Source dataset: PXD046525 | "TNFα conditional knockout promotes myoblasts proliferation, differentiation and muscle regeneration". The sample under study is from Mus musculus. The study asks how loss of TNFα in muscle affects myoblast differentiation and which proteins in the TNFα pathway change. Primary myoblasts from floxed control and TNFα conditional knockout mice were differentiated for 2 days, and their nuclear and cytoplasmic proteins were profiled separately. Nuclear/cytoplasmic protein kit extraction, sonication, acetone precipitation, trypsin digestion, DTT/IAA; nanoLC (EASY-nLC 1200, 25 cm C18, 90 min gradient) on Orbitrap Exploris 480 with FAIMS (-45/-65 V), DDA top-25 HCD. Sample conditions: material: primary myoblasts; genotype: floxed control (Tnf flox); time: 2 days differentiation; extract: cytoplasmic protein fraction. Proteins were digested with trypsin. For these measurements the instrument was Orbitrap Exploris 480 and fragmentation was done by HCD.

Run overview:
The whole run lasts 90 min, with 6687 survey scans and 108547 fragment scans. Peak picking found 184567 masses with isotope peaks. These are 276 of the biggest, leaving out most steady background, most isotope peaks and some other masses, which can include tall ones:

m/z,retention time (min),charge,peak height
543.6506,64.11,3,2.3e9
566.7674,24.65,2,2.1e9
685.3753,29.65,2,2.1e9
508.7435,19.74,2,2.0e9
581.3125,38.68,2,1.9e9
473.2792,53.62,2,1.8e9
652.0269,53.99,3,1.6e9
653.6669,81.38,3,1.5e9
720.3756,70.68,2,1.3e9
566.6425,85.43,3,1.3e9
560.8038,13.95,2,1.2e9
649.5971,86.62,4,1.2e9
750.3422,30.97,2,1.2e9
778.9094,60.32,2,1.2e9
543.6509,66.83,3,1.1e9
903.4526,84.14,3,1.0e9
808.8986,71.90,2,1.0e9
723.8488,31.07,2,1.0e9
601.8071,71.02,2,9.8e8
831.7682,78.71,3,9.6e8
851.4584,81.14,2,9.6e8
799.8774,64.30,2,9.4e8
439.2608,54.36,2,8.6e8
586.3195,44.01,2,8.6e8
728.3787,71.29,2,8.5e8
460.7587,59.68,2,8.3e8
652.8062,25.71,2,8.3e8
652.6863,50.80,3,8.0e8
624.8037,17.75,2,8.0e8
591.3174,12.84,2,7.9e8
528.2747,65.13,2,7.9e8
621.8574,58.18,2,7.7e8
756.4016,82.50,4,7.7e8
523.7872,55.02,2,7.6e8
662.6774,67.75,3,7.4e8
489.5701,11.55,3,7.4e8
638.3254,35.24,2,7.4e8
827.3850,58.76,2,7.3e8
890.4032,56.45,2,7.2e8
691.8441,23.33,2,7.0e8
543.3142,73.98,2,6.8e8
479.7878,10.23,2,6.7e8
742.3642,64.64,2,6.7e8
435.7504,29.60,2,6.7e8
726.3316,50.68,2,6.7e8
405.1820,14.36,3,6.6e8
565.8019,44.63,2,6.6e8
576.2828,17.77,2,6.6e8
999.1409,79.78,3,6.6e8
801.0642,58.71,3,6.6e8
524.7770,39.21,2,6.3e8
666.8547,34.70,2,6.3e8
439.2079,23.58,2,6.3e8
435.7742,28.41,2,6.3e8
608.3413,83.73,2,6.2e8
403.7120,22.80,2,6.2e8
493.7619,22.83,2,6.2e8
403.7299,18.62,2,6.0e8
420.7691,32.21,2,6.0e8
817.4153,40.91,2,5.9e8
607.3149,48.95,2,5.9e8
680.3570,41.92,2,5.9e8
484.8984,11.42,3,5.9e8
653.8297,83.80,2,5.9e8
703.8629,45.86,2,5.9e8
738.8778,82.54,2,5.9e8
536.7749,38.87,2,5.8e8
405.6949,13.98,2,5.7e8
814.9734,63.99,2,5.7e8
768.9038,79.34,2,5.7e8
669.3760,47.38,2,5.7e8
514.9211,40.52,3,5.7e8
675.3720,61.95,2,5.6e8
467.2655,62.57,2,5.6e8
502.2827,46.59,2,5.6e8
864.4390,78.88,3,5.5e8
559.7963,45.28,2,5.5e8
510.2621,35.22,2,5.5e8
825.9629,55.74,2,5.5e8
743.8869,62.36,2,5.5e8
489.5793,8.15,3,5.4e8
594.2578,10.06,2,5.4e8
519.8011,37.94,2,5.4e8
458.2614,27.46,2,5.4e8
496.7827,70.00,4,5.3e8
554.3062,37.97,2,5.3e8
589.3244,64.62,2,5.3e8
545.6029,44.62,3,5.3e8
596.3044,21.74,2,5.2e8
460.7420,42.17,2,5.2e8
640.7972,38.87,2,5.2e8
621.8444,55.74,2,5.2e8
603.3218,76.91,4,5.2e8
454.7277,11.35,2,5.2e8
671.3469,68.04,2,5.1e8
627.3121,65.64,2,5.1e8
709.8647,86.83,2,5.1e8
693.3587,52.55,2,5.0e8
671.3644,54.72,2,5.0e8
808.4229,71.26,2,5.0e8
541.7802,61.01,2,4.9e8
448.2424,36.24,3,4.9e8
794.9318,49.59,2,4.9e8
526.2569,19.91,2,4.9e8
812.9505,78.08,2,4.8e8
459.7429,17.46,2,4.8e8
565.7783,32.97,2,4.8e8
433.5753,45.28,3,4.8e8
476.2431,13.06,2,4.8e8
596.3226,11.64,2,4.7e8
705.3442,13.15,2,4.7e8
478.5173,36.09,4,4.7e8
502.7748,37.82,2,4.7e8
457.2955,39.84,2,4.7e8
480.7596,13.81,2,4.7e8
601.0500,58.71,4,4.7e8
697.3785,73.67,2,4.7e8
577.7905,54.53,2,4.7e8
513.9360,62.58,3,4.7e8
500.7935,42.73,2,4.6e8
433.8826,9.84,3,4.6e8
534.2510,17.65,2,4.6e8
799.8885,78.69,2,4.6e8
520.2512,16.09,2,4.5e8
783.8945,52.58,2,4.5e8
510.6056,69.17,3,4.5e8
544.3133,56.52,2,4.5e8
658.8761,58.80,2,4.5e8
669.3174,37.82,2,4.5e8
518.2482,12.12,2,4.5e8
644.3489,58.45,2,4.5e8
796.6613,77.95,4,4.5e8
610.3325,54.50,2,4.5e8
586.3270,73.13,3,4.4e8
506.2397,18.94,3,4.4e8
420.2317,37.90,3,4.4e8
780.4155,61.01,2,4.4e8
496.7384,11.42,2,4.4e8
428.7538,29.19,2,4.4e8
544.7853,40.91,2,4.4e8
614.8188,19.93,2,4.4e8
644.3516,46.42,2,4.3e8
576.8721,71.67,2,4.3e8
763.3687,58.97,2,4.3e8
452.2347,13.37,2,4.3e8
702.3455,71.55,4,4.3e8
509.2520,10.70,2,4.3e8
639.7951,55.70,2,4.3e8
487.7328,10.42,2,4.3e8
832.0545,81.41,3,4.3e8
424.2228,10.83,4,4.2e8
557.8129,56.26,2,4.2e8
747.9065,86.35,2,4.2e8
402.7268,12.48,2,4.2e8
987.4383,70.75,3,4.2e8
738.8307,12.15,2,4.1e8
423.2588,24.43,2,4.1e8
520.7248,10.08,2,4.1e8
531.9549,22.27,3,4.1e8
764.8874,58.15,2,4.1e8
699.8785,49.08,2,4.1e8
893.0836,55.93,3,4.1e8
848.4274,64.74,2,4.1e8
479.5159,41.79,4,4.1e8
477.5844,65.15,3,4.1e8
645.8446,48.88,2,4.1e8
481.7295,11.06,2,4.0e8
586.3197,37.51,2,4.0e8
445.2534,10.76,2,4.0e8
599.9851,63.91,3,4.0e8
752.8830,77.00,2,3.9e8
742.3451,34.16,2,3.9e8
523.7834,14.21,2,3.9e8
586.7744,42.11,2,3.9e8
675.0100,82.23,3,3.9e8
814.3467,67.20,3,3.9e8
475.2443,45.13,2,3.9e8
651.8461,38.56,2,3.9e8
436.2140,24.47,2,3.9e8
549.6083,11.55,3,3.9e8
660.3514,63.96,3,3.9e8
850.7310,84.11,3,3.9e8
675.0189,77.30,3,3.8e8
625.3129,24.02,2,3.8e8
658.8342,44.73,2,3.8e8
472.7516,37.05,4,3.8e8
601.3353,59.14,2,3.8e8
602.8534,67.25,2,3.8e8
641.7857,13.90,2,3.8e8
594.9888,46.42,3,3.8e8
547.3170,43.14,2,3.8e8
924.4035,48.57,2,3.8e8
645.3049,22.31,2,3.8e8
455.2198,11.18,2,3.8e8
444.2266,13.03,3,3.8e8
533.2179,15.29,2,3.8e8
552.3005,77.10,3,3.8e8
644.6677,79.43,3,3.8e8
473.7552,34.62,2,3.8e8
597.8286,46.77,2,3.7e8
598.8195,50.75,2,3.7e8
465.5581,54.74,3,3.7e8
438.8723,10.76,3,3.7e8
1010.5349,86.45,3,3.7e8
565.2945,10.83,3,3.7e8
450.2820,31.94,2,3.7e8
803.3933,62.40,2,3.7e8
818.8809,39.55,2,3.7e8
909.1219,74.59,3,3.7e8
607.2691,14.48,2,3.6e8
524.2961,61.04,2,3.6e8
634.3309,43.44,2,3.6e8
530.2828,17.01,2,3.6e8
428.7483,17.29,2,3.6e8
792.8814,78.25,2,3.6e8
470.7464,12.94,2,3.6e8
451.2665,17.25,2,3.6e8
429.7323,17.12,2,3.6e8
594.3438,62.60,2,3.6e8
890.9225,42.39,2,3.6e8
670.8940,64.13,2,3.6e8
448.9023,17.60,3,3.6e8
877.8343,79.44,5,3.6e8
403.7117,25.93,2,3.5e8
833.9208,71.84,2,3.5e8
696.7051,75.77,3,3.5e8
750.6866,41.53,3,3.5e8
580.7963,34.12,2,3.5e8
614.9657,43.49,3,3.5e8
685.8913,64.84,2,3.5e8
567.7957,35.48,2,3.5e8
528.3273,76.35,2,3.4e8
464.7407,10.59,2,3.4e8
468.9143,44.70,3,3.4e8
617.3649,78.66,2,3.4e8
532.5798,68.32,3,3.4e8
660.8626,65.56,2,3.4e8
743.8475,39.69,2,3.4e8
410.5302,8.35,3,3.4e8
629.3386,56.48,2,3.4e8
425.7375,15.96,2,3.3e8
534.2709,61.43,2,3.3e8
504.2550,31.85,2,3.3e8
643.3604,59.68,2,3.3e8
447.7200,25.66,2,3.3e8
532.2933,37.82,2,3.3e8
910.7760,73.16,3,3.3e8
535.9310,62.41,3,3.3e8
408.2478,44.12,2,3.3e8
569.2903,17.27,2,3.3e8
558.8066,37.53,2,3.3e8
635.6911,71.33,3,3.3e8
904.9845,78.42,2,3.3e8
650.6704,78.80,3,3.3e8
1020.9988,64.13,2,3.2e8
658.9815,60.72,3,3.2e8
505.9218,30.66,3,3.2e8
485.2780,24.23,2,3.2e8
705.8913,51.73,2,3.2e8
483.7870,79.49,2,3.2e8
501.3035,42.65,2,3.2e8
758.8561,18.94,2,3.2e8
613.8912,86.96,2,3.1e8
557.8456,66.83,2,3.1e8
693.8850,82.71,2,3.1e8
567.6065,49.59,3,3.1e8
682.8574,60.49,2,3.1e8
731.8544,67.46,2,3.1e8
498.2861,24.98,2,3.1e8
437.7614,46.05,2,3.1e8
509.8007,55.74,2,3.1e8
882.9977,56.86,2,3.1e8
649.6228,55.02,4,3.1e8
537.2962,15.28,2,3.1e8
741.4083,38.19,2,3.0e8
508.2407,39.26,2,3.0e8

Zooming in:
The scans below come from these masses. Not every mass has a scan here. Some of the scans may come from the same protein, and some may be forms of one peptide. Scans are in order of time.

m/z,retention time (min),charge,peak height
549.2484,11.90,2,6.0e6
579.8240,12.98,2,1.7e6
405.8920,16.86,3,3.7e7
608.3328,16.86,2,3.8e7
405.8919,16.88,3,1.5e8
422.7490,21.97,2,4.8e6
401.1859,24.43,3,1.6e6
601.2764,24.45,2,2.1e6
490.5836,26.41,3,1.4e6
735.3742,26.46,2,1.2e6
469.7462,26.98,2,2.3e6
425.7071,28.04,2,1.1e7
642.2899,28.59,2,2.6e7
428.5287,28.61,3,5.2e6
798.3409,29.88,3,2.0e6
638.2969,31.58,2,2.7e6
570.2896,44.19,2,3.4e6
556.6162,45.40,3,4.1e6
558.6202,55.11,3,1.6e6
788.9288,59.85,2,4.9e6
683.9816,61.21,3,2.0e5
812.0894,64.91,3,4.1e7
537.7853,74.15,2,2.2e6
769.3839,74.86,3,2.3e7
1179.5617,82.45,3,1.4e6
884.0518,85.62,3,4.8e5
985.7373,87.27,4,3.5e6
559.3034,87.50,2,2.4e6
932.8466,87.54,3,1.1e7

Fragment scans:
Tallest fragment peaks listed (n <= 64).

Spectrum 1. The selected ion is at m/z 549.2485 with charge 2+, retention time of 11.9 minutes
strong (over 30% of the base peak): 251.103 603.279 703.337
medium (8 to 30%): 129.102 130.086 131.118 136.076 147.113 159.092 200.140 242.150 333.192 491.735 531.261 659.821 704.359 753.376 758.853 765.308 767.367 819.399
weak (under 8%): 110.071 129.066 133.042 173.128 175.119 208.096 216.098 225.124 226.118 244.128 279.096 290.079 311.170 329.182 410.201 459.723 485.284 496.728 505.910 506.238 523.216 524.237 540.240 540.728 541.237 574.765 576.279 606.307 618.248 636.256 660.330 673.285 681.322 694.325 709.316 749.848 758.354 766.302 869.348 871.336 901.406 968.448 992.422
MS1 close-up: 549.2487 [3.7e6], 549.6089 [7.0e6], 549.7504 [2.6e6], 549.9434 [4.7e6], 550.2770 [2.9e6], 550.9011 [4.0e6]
Ranking:
#1 DYDKNEWK [0.99]
Fragment assignments: y1 147.113, y2 333.192, y4 576.279, y5 704.359, y6 819.399, y6^2 410.201, y7^2 491.735, b2 279.096, b5 636.256, b6 765.308, y1-H2O 129.102, y1-NH3 130.086, b5-H2O 618.248, a2 251.103, precursor-H2O^2 540.240, precursor-NH3^2 540.728, Y immonium 136.076, W immonium 159.092

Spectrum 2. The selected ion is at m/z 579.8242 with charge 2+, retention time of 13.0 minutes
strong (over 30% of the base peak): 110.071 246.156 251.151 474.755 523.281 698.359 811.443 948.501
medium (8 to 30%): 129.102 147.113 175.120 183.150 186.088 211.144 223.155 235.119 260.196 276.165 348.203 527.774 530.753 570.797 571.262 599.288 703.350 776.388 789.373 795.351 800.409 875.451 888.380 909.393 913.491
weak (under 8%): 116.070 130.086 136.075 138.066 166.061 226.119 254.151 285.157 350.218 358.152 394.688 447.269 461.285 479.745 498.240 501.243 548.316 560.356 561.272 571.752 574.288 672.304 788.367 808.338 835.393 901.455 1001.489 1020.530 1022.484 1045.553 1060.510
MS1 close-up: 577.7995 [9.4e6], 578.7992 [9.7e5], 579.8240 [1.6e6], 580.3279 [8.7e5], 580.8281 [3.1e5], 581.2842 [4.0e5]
Ranking:
#1 IPHLVTHDAR [0.99]
Fragment assignments: y1 175.120, y2 246.156, y4 498.240, y5 599.288, y6 698.359, y7 811.443, y8 948.501, y8^2 474.755, y9 1045.553, y9^2 523.281, b2 211.144, b3 348.203, b4 461.285, b5 560.356, b8 913.491, a2 183.150, HL-CO internal 223.155, PH internal 235.119, HL internal 251.151, HLV internal 350.218, PHLV internal 447.269, PHLVT internal 548.316, H immonium 110.071

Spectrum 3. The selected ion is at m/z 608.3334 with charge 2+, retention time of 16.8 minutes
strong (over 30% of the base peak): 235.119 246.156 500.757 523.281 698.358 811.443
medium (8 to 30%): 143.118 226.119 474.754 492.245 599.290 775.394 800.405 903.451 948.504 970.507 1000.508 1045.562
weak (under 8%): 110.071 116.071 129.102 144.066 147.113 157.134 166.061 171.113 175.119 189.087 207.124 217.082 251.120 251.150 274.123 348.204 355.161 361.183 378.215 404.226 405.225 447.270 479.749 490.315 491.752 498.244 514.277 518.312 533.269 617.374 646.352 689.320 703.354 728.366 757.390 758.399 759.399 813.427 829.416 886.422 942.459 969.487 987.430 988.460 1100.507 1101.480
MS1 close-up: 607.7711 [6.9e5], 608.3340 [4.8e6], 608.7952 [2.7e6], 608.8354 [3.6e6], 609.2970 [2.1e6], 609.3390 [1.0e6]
Against scan 2, this peptide measures about 57.02 Da heavier. Shared peaks include scan 2's y4, y5, y6, y7, y8, y8^2, y9 and y9^2. Moved by the same mass: that scan's b3 to 405.225 (b4 here), b4 to 518.312 (b5 here), b5 to 617.374 (b6 here), b8 to 970.507 (b9 here).
Ranking:
#1 GIPHLVTHDAR [0.99]
Fragment assignments: y1 175.119, y2 246.156, y3 361.183, y4 498.244, y5 599.290, y6 698.358, y7 811.443, y8 948.504, y8^2 474.754, y9 1045.562, y9^2 523.281, b2 171.113, b4 405.225, b5 518.312, b6 617.374, b9 970.507, y9-H2O^2 514.277, a2 143.118, a5 490.315, PH-CO internal 207.124, PH internal 235.119, HL internal 251.150, IPH internal 348.204, PHLV internal 447.270, H immonium 110.071
Another precursor seems to contribute: DTPQELEQTR, charge 2, m/z 608.80; its peaks: b2 217.082, y3 404.226, y4 533.269, y5 646.352, y6 775.394, y7 903.451, y8 1000.508

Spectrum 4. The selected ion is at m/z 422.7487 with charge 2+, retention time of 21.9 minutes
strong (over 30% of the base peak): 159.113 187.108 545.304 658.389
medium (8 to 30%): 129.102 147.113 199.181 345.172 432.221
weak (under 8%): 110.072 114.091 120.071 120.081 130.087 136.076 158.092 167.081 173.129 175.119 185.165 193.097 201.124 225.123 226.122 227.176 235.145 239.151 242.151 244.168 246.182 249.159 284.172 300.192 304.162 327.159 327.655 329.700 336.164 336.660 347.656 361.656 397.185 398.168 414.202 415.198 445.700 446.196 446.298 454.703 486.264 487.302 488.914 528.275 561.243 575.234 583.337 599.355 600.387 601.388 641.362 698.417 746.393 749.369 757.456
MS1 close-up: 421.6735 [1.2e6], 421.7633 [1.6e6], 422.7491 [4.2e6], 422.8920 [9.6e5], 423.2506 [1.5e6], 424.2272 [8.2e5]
Ranking:
#1 SVLLQER [0.99]
Fragment assignments: y1 175.119, y2 304.162, y3 432.221, y4 545.304, y5 658.389, y5^2 329.700, y6 757.456, b2 187.108, b3 300.192, y1-NH3 158.092, y3-NH3 415.198, y4-NH3 528.275, y5-NH3 641.362, a2 159.113, LL-CO internal 199.181, LL internal 227.176, LQ internal 242.151

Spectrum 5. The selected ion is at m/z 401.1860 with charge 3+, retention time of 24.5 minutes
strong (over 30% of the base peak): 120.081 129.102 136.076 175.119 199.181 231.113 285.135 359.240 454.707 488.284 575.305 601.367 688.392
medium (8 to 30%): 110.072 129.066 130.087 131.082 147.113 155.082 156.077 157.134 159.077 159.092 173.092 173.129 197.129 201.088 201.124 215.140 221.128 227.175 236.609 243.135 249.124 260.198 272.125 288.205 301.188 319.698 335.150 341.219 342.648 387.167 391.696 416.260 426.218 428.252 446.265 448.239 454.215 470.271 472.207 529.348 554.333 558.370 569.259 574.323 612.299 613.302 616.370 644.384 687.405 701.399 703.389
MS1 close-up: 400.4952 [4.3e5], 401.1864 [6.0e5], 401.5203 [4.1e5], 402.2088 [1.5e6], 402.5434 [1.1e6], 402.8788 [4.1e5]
Ranking:
#1 EFQLDPHC[+57.0215]R [0.98]
Fragment assignments: y1 175.119, y2 335.150, y3 472.207, y3^2 236.609, y4 569.259, y4^2 285.135, y5^2 342.648, y7-H2O^2 454.215, y7-NH3^2 454.707, b3-H2O 387.167, a2 249.124, H immonium 110.072, F immonium 120.081

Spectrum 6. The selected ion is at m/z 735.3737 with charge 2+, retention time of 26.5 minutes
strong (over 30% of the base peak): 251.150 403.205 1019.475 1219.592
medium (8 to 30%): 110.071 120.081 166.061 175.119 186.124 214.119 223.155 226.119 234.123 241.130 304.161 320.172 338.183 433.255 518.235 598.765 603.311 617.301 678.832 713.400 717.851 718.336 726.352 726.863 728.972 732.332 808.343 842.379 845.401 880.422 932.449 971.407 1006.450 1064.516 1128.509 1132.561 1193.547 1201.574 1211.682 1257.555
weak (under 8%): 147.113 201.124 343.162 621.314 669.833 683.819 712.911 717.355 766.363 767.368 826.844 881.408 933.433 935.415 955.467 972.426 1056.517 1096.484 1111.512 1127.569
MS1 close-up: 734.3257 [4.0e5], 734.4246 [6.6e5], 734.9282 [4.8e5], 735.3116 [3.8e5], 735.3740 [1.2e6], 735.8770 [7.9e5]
Ranking:
#1 LHSISSIDVN[+0.9840]GGNR [0.98]
Fragment assignments: y1 175.119, y4 403.205, y5 518.235, y6 617.301, y7 732.332, y8 845.401, y9 932.449, y10 1019.475, y11 1132.561, y12 1219.592, y13^2 678.832, b2 251.150, b3 338.183, y12-H2O 1201.574, y13-H2O^2 669.833, b3-H2O 320.172, b4-H2O 433.255, a2 223.155, precursor-NH3^2 726.863, SI internal 201.124, H immonium 110.071

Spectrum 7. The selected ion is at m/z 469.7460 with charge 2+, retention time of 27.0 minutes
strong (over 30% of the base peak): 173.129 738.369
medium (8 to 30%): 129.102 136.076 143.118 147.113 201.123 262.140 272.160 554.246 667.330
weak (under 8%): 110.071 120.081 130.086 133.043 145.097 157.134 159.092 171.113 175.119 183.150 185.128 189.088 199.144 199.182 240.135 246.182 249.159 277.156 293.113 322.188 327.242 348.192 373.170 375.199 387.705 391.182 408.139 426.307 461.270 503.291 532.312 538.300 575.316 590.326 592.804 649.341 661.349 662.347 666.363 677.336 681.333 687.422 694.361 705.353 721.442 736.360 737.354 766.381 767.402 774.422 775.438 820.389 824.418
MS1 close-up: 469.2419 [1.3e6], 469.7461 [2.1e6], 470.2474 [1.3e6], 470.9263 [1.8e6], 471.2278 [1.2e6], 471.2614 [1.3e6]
Ranking:
#1 SLAIYEDK [0.99]
Fragment assignments: y1 147.113, y2 262.140, y3 391.182, y4 554.246, y5 667.330, y6 738.369, b2 201.123, b3 272.160, y1-H2O 129.102, y1-NH3 130.086, y3-H2O 373.170, a2 173.129, LA-CO internal 157.134, LA internal 185.128, IY-CO internal 249.159, IY internal 277.156, YE internal 293.113, AIY internal 348.192, YED internal 408.139, Y immonium 136.076

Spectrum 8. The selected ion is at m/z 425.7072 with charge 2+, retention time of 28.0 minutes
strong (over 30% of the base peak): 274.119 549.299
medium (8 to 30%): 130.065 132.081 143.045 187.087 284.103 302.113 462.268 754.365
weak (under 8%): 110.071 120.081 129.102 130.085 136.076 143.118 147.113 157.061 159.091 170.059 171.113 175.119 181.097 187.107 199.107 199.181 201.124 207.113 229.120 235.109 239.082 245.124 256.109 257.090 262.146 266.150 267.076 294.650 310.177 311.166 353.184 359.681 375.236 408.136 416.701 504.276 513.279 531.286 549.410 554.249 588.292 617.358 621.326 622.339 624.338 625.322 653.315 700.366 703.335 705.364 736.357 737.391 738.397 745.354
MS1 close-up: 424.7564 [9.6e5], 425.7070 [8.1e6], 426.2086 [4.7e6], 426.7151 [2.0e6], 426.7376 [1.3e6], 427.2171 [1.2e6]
Ranking:
#1 DWSSLSR [0.98]
Fragment assignments: y1 175.119, y3 375.236, y4 462.268, y5 549.299, b2 302.113, y2-NH3 245.124, y5-H2O 531.286, y5-H2O^2 266.150, y6-NH3^2 359.681, b2-H2O 284.103, a2 274.119, precursor-H2O^2 416.701, SL internal 201.124, W immonium 159.091

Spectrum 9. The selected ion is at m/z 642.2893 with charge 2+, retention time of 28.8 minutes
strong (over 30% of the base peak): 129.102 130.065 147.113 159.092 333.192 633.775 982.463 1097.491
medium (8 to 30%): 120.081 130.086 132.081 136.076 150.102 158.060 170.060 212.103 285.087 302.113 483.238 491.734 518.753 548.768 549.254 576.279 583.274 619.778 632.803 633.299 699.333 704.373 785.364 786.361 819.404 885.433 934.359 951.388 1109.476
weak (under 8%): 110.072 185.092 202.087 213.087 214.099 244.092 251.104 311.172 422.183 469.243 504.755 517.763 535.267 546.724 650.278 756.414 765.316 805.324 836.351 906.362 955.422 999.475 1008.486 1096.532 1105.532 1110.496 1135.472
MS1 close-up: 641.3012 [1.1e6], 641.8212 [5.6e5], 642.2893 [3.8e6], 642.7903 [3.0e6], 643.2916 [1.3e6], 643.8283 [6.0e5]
Against scan 1, the neutral mass is about 186.08 Da heavier. Recurring here: that scan's y1, y2, y4, y5, y6 and y7^2. Shifted by that mass: that scan's b6 to 951.388 (b7 here).
Ranking:
#1 WDYDKNEWK [0.99]
Fragment assignments: y1 147.113, y2 333.192, y4 576.279, y5 704.373, y6 819.404, y7 982.463, y7^2 491.734, y8 1097.491, y8^2 549.254, b2 302.113, b7 951.388, y1-H2O 129.102, y1-NH3 130.086, b6-NH3 805.324, b7-NH3 934.359, precursor-NH3^2 633.775, NE internal 244.092, Y immonium 136.076, W immonium 159.092

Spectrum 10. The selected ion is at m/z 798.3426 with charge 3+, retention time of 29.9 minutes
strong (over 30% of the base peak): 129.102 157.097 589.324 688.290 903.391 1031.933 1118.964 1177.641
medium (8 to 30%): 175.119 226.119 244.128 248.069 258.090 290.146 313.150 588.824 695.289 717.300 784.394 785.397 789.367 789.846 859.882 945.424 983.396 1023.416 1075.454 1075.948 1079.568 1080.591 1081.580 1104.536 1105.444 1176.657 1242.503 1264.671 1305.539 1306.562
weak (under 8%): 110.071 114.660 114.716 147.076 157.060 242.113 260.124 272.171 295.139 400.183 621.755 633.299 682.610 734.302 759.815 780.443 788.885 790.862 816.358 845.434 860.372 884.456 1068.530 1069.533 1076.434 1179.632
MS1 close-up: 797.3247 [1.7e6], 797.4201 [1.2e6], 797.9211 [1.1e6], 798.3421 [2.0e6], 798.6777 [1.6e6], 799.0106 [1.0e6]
Ranking:
#1 GVSSPC[+57.0215]SSLEFHC[+57.0215]GSSEC[+57.0215]IHR [0.99]
Fragment assignments: y1 175.119, y8 945.424, y9 1105.444, y10 1242.503, y10^2 621.755, y11^2 695.289, y12^2 759.815, y13^2 816.358, y14^2 859.882, y15^2 903.391, y16^2 983.396, y17^2 1031.933, y18^2 1075.454, y18^3 717.300, y19^2 1118.964, b2 157.097, b3 244.128, y17-NH3^2 1023.416, b3-H2O 226.119, b4-H2O 313.150, a2 129.102, C[+57.0215]S internal 248.069, PC[+57.0215] internal 258.090, H immonium 110.071, y18^2 M+1 1075.948

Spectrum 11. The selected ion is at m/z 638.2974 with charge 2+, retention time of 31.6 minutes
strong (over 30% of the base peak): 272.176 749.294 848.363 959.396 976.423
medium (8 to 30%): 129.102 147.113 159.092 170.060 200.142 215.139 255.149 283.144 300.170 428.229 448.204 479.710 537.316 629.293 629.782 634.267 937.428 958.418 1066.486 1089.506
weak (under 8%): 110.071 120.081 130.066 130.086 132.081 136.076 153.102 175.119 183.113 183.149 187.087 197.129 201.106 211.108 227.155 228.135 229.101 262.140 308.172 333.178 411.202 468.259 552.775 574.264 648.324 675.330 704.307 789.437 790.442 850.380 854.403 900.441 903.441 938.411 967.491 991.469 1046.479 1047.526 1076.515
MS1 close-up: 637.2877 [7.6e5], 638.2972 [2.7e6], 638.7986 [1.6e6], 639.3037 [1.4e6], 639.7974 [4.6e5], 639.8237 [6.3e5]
Ranking:
#1 WIQVDGEDADK [0.99]
Fragment assignments: y1 147.113, y2 262.140, y3 333.178, y4 448.204, y6 634.267, y7 749.294, y8 848.363, y9 976.423, y10 1089.506, b2 300.170, b3 428.229, y1-H2O 129.102, y1-NH3 130.086, y9-H2O 958.418, y9-NH3 959.396, y9-H2O^2 479.710, b3-NH3 411.202, a2 272.176, precursor-H2O^2 629.293, precursor-NH3^2 629.782, QV internal 228.135, W immonium 159.092

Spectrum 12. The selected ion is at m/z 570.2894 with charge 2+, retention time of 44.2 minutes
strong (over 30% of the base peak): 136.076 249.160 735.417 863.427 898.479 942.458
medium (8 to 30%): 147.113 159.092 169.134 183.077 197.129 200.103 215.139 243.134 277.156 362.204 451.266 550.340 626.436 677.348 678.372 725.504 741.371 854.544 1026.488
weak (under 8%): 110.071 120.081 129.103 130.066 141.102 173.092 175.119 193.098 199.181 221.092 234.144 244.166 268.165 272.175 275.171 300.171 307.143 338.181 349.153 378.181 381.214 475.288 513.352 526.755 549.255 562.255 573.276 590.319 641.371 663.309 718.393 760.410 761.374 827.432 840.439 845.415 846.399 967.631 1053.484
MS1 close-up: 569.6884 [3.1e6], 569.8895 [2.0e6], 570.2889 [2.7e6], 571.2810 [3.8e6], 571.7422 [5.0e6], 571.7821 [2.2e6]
Ranking:
#1 IYWSDLSQK [0.99]
Fragment assignments: y1 147.113, y2 275.171, y3 362.204, y4 475.288, y5 590.319, y6 677.348, y7 863.427, y8 1026.488, b2 277.156, y1-H2O 129.103, y7-H2O 845.415, y7-NH3 846.399, a2 249.160, Y immonium 136.076, W immonium 159.092
Another precursor seems to contribute: AQDGEFIFSK, charge 2, m/z 571.28; its peaks: b2 200.103, y2 234.144, y3 381.214, y5 641.371, y7 827.432, y8 942.458

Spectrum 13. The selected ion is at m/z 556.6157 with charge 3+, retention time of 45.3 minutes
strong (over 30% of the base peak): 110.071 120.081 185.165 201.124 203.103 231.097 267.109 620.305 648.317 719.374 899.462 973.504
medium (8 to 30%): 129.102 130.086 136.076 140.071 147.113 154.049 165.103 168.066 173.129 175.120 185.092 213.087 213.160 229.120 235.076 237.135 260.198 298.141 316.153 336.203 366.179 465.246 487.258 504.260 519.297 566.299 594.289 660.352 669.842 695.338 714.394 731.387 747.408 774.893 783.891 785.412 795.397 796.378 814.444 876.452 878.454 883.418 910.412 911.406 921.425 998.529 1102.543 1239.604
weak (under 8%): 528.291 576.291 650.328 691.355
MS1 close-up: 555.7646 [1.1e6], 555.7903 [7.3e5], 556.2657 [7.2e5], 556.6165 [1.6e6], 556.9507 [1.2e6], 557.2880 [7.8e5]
Ranking:
#1 TEVVHEPEVEQMLK [0.99]
Fragment assignments: y1 147.113, y2 260.198, y4 519.297, y6 747.408, y7 876.452, y8 973.504, y8^2 487.258, y9 1102.543, y10 1239.604, y10^2 620.305, y11^2 669.842, y12^2 719.374, y13^2 783.891, b2 231.097, b5 566.299, b6 695.338, b8 921.425, y1-H2O 129.102, y1-NH3 130.086, y13-H2O^2 774.893, b2-H2O 213.087, a2 203.103, EV-CO internal 201.124, EV internal 229.120, VH internal 237.135, HE internal 267.109, VVH internal 336.203, VHE internal 366.179, EVVH internal 465.246, H immonium 110.071

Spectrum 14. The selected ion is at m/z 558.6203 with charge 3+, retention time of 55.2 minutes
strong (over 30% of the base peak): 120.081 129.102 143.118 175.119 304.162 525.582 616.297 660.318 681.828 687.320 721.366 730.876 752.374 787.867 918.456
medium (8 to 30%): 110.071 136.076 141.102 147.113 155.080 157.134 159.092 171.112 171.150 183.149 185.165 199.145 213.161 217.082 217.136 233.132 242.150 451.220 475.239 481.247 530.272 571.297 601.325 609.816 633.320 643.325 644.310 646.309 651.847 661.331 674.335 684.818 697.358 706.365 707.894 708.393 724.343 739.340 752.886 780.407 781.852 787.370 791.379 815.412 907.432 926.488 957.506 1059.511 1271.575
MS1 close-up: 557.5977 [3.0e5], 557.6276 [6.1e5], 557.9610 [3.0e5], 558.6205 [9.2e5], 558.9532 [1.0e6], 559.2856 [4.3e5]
Ranking:
#1 GIAILDYHFHTC[+57.0215]VK [0.90]
Fragment assignments: y1 147.113, y6 791.379, y10^2 660.318, y12^2 752.374, b2 171.112, b3 242.150, y1-H2O 129.102, a2 143.118, H immonium 110.071, F immonium 120.081, Y immonium 136.076
Another precursor seems to contribute: QAQYLGMPINGPFKPDHYR, charge 4, m/z 558.78; its peaks: y1 175.119, y3 475.239, b6 661.331, y5 687.320, y6 815.412

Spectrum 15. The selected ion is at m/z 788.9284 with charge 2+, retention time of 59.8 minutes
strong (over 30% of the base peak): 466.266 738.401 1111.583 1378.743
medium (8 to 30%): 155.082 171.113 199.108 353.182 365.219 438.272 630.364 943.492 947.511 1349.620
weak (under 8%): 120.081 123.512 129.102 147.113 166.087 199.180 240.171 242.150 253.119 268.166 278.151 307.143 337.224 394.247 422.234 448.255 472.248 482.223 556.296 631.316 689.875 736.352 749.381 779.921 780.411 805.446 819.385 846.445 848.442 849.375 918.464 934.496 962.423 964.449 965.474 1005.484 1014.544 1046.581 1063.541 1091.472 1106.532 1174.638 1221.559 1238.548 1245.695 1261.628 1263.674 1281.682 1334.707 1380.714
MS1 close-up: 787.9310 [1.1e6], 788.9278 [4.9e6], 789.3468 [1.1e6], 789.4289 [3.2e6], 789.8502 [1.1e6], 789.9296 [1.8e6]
Ranking:
#1 TPPGIPAPSEPLLC[+57.0215]K [0.99]
Fragment assignments: y1 147.113, y2 307.143, y5 630.364, y7 846.445, y8 943.492, y8^2 472.248, y10 1111.583, y10^2 556.296, y12 1281.682, y13 1378.743, y13^2 689.875, y14^2 738.401, b2 199.108, b4 353.182, b5 466.266, y1-H2O 129.102, y12-H2O 1263.674, b3-H2O 278.151, b5-H2O 448.255, a2 171.113, a3 268.166, a5 438.272, precursor-H2O^2 779.921, precursor-NH3^2 780.411, PG internal 155.082, PPGI internal 365.219, PAPSE internal 482.223
Another precursor seems to contribute: AMGAAQVVVTDLSASR, charge 2, m/z 788.41; its peaks: y7 749.381, y9 947.511, y10 1046.581, y11 1174.638

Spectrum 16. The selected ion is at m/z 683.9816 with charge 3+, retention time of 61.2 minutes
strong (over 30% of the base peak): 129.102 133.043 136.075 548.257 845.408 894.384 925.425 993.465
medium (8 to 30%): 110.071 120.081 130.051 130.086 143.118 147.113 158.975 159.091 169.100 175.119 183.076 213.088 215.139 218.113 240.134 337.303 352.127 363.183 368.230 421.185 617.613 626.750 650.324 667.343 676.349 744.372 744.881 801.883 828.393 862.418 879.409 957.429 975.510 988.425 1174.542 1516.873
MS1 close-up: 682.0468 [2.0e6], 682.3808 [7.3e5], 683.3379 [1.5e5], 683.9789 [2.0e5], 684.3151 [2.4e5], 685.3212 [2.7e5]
Ranking:
#1 [+42.0106]-SAC[+57.0215]SDFVEHIWKPGSC[+57.0215]K [0.90]
Fragment assignments: y1 147.113, y5 548.257, y6 676.349, y7 862.418, y8 975.510, y12^2 744.372, y13^2 801.883, y14^2 845.408, y15^2 925.425, b1 130.051, y1-H2O 129.102, y1-NH3 130.086, b2-H2O 183.076, H immonium 110.071, F immonium 120.081, C(cam) immonium 133.043, W immonium 159.091

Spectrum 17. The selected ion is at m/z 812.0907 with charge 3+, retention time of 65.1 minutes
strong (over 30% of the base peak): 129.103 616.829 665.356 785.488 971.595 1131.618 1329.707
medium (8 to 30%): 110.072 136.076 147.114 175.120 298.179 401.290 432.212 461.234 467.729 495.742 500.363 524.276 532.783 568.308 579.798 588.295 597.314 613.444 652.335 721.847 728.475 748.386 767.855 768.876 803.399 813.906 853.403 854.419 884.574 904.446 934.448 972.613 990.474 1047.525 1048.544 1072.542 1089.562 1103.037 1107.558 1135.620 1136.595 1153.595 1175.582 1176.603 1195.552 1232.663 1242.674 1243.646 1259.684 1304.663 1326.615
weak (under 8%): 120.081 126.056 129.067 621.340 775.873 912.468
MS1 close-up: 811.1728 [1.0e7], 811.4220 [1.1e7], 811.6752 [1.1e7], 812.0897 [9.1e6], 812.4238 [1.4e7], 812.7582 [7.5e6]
Ranking:
#1 KTYFAHDALQQC[+57.0215]SVGDIVLLR [0.99]
Fragment assignments: y1 175.120, y3 401.290, y4 500.363, y5 613.444, y6 728.475, y7 785.488, y8 884.574, y9 971.595, y10 1131.618, y11 1259.684, y16^2 912.468, y20^2 1153.595, b6 748.386, b7^2 432.212, b8 934.448, b8^2 467.729, b9 1047.525, b9^2 524.276, b10 1175.582, b10^2 588.295, b11^2 652.335, b13^2 775.873, y11-NH3 1242.674, y11-H2O^2 621.340, b10-NH3^2 579.798, H immonium 110.072, F immonium 120.081, Y immonium 136.076

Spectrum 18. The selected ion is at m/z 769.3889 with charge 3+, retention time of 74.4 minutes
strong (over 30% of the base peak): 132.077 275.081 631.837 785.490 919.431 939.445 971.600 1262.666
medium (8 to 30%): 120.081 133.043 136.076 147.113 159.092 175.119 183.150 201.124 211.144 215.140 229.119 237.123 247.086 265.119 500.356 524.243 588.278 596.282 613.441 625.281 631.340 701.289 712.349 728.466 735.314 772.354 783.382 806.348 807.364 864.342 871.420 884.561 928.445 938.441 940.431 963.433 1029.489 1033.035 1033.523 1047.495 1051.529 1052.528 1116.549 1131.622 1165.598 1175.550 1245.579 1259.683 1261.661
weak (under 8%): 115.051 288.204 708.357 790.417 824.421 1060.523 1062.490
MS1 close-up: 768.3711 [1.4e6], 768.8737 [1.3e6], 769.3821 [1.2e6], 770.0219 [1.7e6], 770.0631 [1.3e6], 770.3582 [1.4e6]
Compared with scan 17, this peptide measures about 128.11 Da lighter. Shared peaks include scan 17's y4, y5, y6, y7, y8, y9, y10 and y11. Shifted by that mass, divided by the ion's charge: that scan's b8 to 806.348 (b7 here), b9 to 919.431 (b8 here), b10 to 1047.495 (b9 here), b10^2 to 524.243 (b9^2 here), b11^2 to 588.278 (b10^2 here).
Ranking:
#1 TYFAHDALQQC[+57.0215]SVGDIVLLR [0.90]
Fragment assignments: y1 175.119, y2 288.204, y4 500.356, y5 613.441, y6 728.466, y7 785.490, y8 884.561, y9 971.600, y10 1131.622, y11 1259.683, b2 265.119, b6 735.314, b7 806.348, b8 919.431, b9 1047.495, b9^2 524.243, b10 1175.550, b10^2 588.278, b9-H2O 1029.489, a2 237.123, F immonium 120.081, C(cam) immonium 133.043, Y immonium 136.076
Another precursor seems to contribute: WGEAGAEYVVESTGVFTTM[+15.9949]EK, charge 3, m/z 769.69; its peaks: y1 147.113, b7 701.289, y6 772.354, y7 871.420, y8 928.445, b10 1062.490

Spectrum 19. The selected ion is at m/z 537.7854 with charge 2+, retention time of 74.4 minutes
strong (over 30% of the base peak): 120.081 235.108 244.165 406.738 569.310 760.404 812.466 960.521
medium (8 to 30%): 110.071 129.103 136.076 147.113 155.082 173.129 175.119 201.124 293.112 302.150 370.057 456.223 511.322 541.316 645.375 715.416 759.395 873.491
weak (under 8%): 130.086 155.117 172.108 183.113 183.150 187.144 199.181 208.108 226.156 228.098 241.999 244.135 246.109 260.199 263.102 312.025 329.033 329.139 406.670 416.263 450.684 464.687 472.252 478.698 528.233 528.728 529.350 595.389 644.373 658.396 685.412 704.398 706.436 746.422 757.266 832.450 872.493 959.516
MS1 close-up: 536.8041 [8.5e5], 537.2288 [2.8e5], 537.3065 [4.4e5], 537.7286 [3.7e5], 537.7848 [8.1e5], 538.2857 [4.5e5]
Ranking:
#1 DFPGFPGIPK [0.99]
Fragment assignments: y1 147.113, y2 244.165, y5 511.322, y6 658.396, y7 715.416, y8 812.466, y8^2 406.738, b2 263.102, y1-H2O 129.103, y1-NH3 130.086, y2-H2O 226.156, a2 235.108, PG internal 155.082, FPG internal 302.150, PGFPG internal 456.223, PGFPGI internal 569.310, F immonium 120.081
Another precursor seems to contribute: LSLDDLLQR, charge 2, m/z 536.80; its peaks: y1 175.119, b2 201.124, y3 416.263, y4 529.350, y5 644.373, y6 759.395, y8 959.516

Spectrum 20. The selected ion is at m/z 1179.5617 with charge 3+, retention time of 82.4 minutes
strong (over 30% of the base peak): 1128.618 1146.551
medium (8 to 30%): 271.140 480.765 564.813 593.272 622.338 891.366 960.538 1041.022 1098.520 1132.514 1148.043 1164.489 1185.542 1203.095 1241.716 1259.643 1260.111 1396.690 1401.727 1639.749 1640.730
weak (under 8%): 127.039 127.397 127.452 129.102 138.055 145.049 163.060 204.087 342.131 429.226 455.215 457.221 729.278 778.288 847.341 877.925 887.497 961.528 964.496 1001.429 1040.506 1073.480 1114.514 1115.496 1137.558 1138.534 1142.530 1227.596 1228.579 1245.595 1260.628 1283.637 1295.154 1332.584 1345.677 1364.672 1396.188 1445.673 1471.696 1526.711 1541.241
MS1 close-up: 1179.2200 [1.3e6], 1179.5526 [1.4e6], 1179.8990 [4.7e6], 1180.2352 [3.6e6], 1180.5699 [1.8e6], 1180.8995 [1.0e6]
Ranking:
#1 GVNWC[+57.0215]ETTALLPN[+0.9840]GGC[+57.0215]QYLC[+57.0215]LPAPQIGPHSPK [0.85]
Fragment assignments: y6 622.338, y9 960.538, y9^2 480.765, y11 1128.618, y11^2 564.813, y12 1241.716, y13 1401.727, y19^2 1040.506, y21^2 1146.551, y22^2 1203.095, y23^2 1259.643, y24^2 1295.154, y25^2 1345.677, y26^2 1396.188, b3 271.140, b4 457.221, b7 847.341, b10 1132.514, b11 1245.595, y21-H2O^2 1137.558, b6-NH3 729.278, b9-H2O 1001.429, b10-H2O 1114.514, b10-NH3 1115.496, b11-H2O 1227.596, b11-NH3 1228.579, a2 129.102, a4 429.226, y26^2 M+1 1396.690

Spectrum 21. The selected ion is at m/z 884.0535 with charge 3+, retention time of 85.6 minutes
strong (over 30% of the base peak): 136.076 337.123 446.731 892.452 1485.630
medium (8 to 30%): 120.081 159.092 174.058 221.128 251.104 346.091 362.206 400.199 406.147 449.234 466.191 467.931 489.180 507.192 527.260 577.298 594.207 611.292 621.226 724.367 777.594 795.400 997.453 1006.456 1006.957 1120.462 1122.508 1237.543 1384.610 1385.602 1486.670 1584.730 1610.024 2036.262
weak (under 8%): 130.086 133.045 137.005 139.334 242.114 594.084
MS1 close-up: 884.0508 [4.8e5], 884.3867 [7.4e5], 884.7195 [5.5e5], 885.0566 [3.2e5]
Ranking:
#1 [+42.0106]-MYSTNPGSWVTFDDDPAFQSSQK [0.99]
Fragment assignments: y3 362.206, y4 449.234, y5 577.298, y6 724.367, y7 795.400, y8 892.452, y8^2 446.731, y10 1122.508, y11 1237.543, y12 1384.610, y13 1485.630, y14 1584.730, y18^2 1006.456, b1 174.058, b2 337.123, y1-NH3 130.086, y18-H2O^2 997.453, b3-H2O 406.147, b4-H2O 507.192, b5-H2O 621.226, PGS internal 242.114, YS internal 251.104, DDD internal 346.091, YSTN internal 466.191, PGSWV internal 527.260, F immonium 120.081, Y immonium 136.076, W immonium 159.092, y18^2 M+1 1006.957, y12 M+1 1385.602

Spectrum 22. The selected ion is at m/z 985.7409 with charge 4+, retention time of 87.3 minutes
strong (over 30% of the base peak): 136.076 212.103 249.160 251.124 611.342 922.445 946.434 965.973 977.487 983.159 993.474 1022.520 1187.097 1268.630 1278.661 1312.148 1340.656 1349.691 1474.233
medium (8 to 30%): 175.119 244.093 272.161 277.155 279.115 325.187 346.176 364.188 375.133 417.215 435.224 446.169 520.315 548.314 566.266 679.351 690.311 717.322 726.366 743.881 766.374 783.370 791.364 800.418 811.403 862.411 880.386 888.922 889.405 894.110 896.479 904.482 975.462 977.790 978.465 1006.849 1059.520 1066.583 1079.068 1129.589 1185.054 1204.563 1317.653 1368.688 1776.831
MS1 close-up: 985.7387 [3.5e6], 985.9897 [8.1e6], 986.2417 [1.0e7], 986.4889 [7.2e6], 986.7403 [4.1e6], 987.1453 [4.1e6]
Ranking:
#1 IYSALMDQAPNLSYDTIISEDLHAPDGLAVDWIHR [0.99]
Fragment assignments: y1 175.119, y4 611.342, y5 726.366, y7 896.479, y9 1066.583, y11 1278.661, y12 1349.691, y13^2 743.881, y14^2 800.418, y17^2 965.973, y18^2 1022.520, y19^2 1079.068, y20^2 1129.589, y21^2 1187.097, y22^2 1268.630, y23^2 1312.148, y24^2 1368.688, y26^2 1474.233, y26^3 983.159, y27^3 1006.849, b2 277.155, b3 364.188, b4 435.224, b5 548.314, b6 679.351, b8 922.445, b9 993.474, b11 1204.563, b12 1317.653, b3-H2O 346.176, b4-H2O 417.215, b9-H2O 975.462, a2 249.160, a5 520.315, PN internal 212.103, DQ internal 244.093, SAL internal 272.161, PNL internal 325.187, MDQ internal 375.133, MDQA internal 446.169, PNLSYD internal 690.311, Y immonium 136.076

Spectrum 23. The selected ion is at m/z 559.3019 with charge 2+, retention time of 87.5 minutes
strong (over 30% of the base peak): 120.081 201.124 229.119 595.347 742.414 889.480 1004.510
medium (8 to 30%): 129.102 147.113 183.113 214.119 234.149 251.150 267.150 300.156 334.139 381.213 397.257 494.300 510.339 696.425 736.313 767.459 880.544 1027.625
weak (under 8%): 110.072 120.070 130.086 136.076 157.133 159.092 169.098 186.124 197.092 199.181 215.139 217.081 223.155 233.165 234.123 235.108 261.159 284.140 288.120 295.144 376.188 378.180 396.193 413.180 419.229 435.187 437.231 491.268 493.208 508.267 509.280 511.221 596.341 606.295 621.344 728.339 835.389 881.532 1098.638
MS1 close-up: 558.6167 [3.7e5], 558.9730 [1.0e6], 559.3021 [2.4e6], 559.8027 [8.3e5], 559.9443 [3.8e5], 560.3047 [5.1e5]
Ranking:
#1 LDFFTIFSK [0.99]
Fragment assignments: y1 147.113, y3 381.213, y4 494.300, y5 595.347, y6 742.414, y7 889.480, y8 1004.510, b2 229.119, b3 376.188, y1-H2O 129.102, y1-NH3 130.086, b5-H2O 606.295, a2 201.124, TI internal 215.139, IF-CO internal 233.165, FS internal 235.108, IF internal 261.159, FF-CO internal 267.150, FF internal 295.144, FFT-H2O internal 378.180, FFT internal 396.193, FFTI internal 509.280, DFFT internal 511.221, F immonium 120.081

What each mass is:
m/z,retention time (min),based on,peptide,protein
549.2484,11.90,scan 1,DYDKNEWK,Cox4i1
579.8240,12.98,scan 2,IPHLVTHDAR,Rps4x
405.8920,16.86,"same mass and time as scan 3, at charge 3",GIPHLVTHDAR,Rps4x
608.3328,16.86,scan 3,GIPHLVTHDAR,Rps4x
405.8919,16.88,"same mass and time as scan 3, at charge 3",GIPHLVTHDAR,Rps4x
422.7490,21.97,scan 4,SVLLQER,Srpra
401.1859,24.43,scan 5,EFQLDPHC[+57.0215]R,Ston1
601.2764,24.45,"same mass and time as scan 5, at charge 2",EFQLDPHC[+57.0215]R,Ston1
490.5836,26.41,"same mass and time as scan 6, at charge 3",LHSISSIDVN[+0.9840]GGNR,Ldlr
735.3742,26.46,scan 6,LHSISSIDVN[+0.9840]GGNR,Ldlr
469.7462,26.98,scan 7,SLAIYEDK,Ldlr
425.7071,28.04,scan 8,DWSSLSR,Cox4i1
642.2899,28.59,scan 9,WDYDKNEWK,Cox4i1
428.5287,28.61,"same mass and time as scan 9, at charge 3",WDYDKNEWK,Cox4i1
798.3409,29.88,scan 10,GVSSPC[+57.0215]SSLEFHC[+57.0215]GSSEC[+57.0215]IHR,Ldlr
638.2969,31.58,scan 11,WIQVDGEDADK,Ston1
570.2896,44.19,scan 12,IYWSDLSQK,Ldlr
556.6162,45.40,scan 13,TEVVHEPEVEQMLK,Ston1
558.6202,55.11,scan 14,GIAILDYHFHTC[+57.0215]VK,Ston1
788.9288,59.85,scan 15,TPPGIPAPSEPLLC[+57.0215]K,Rbms3
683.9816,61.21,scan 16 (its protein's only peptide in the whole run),[+42.0106]-SAC[+57.0215]SDFVEHIWKPGSC[+57.0215]K,Prag1 (rests on one peptide)
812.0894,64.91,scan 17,KTYFAHDALQQC[+57.0215]SVGDIVLLR,Mrps17
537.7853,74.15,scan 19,DFPGFPGIPK,Ston1
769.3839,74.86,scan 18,TYFAHDALQQC[+57.0215]SVGDIVLLR,Mrps17
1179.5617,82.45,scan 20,GVNWC[+57.0215]ETTALLPN[+0.9840]GGC[+57.0215]QYLC[+57.0215]LPAPQIGPHSPK,Ldlr
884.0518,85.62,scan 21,[+42.0106]-MYSTNPGSWVTFDDDPAFQSSQK,Ston1
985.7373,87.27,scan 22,IYSALMDQAPNLSYDTIISEDLHAPDGLAVDWIHR,Ldlr
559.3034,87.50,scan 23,LDFFTIFSK,Srpra
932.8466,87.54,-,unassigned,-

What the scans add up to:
- Scans 1, 8 and 9: 3 peptides of Cytochrome c oxidase subunit 4 isoform 1, mitochondrial (Cox4i1, P19783). These scans cover residues 69-75 and 160-168 of its 169 residues.
- Scans 2 and 3: 2 peptides of Small ribosomal subunit protein eS4 (Rps4x, P62702). These scans cover residues 135-145 of its 263 residues.
- Scans 4 and 23: 2 peptides of Signal recognition particle receptor subunit alpha (Srpra, Q9DBG7). These scans cover residues 2-10 and 35-41 of its 636 residues.
- Scans 5, 11, 13, 14, 19 and 21: 6 peptides of Stonin-1 (Ston1, Q8CDJ8). These scans cover residues 1-23, 87-96, 315-323, 358-371, 474-487 and 713-723 of its 730 residues.
- Scans 6, 7, 10, 12, 20 and 22: 6 peptides of Low-density lipoprotein receptor (Ldlr, P35951). These scans cover residues 193-213, 442-450, 452-486, 582-595, 610-617 and 663-694 of its 862 residues.
- Scans 17 and 18: 2 peptides of Small ribosomal subunit protein uS17m (Mrps17, Q9CQE3). These scans cover residues 47-67 of its 120 residues.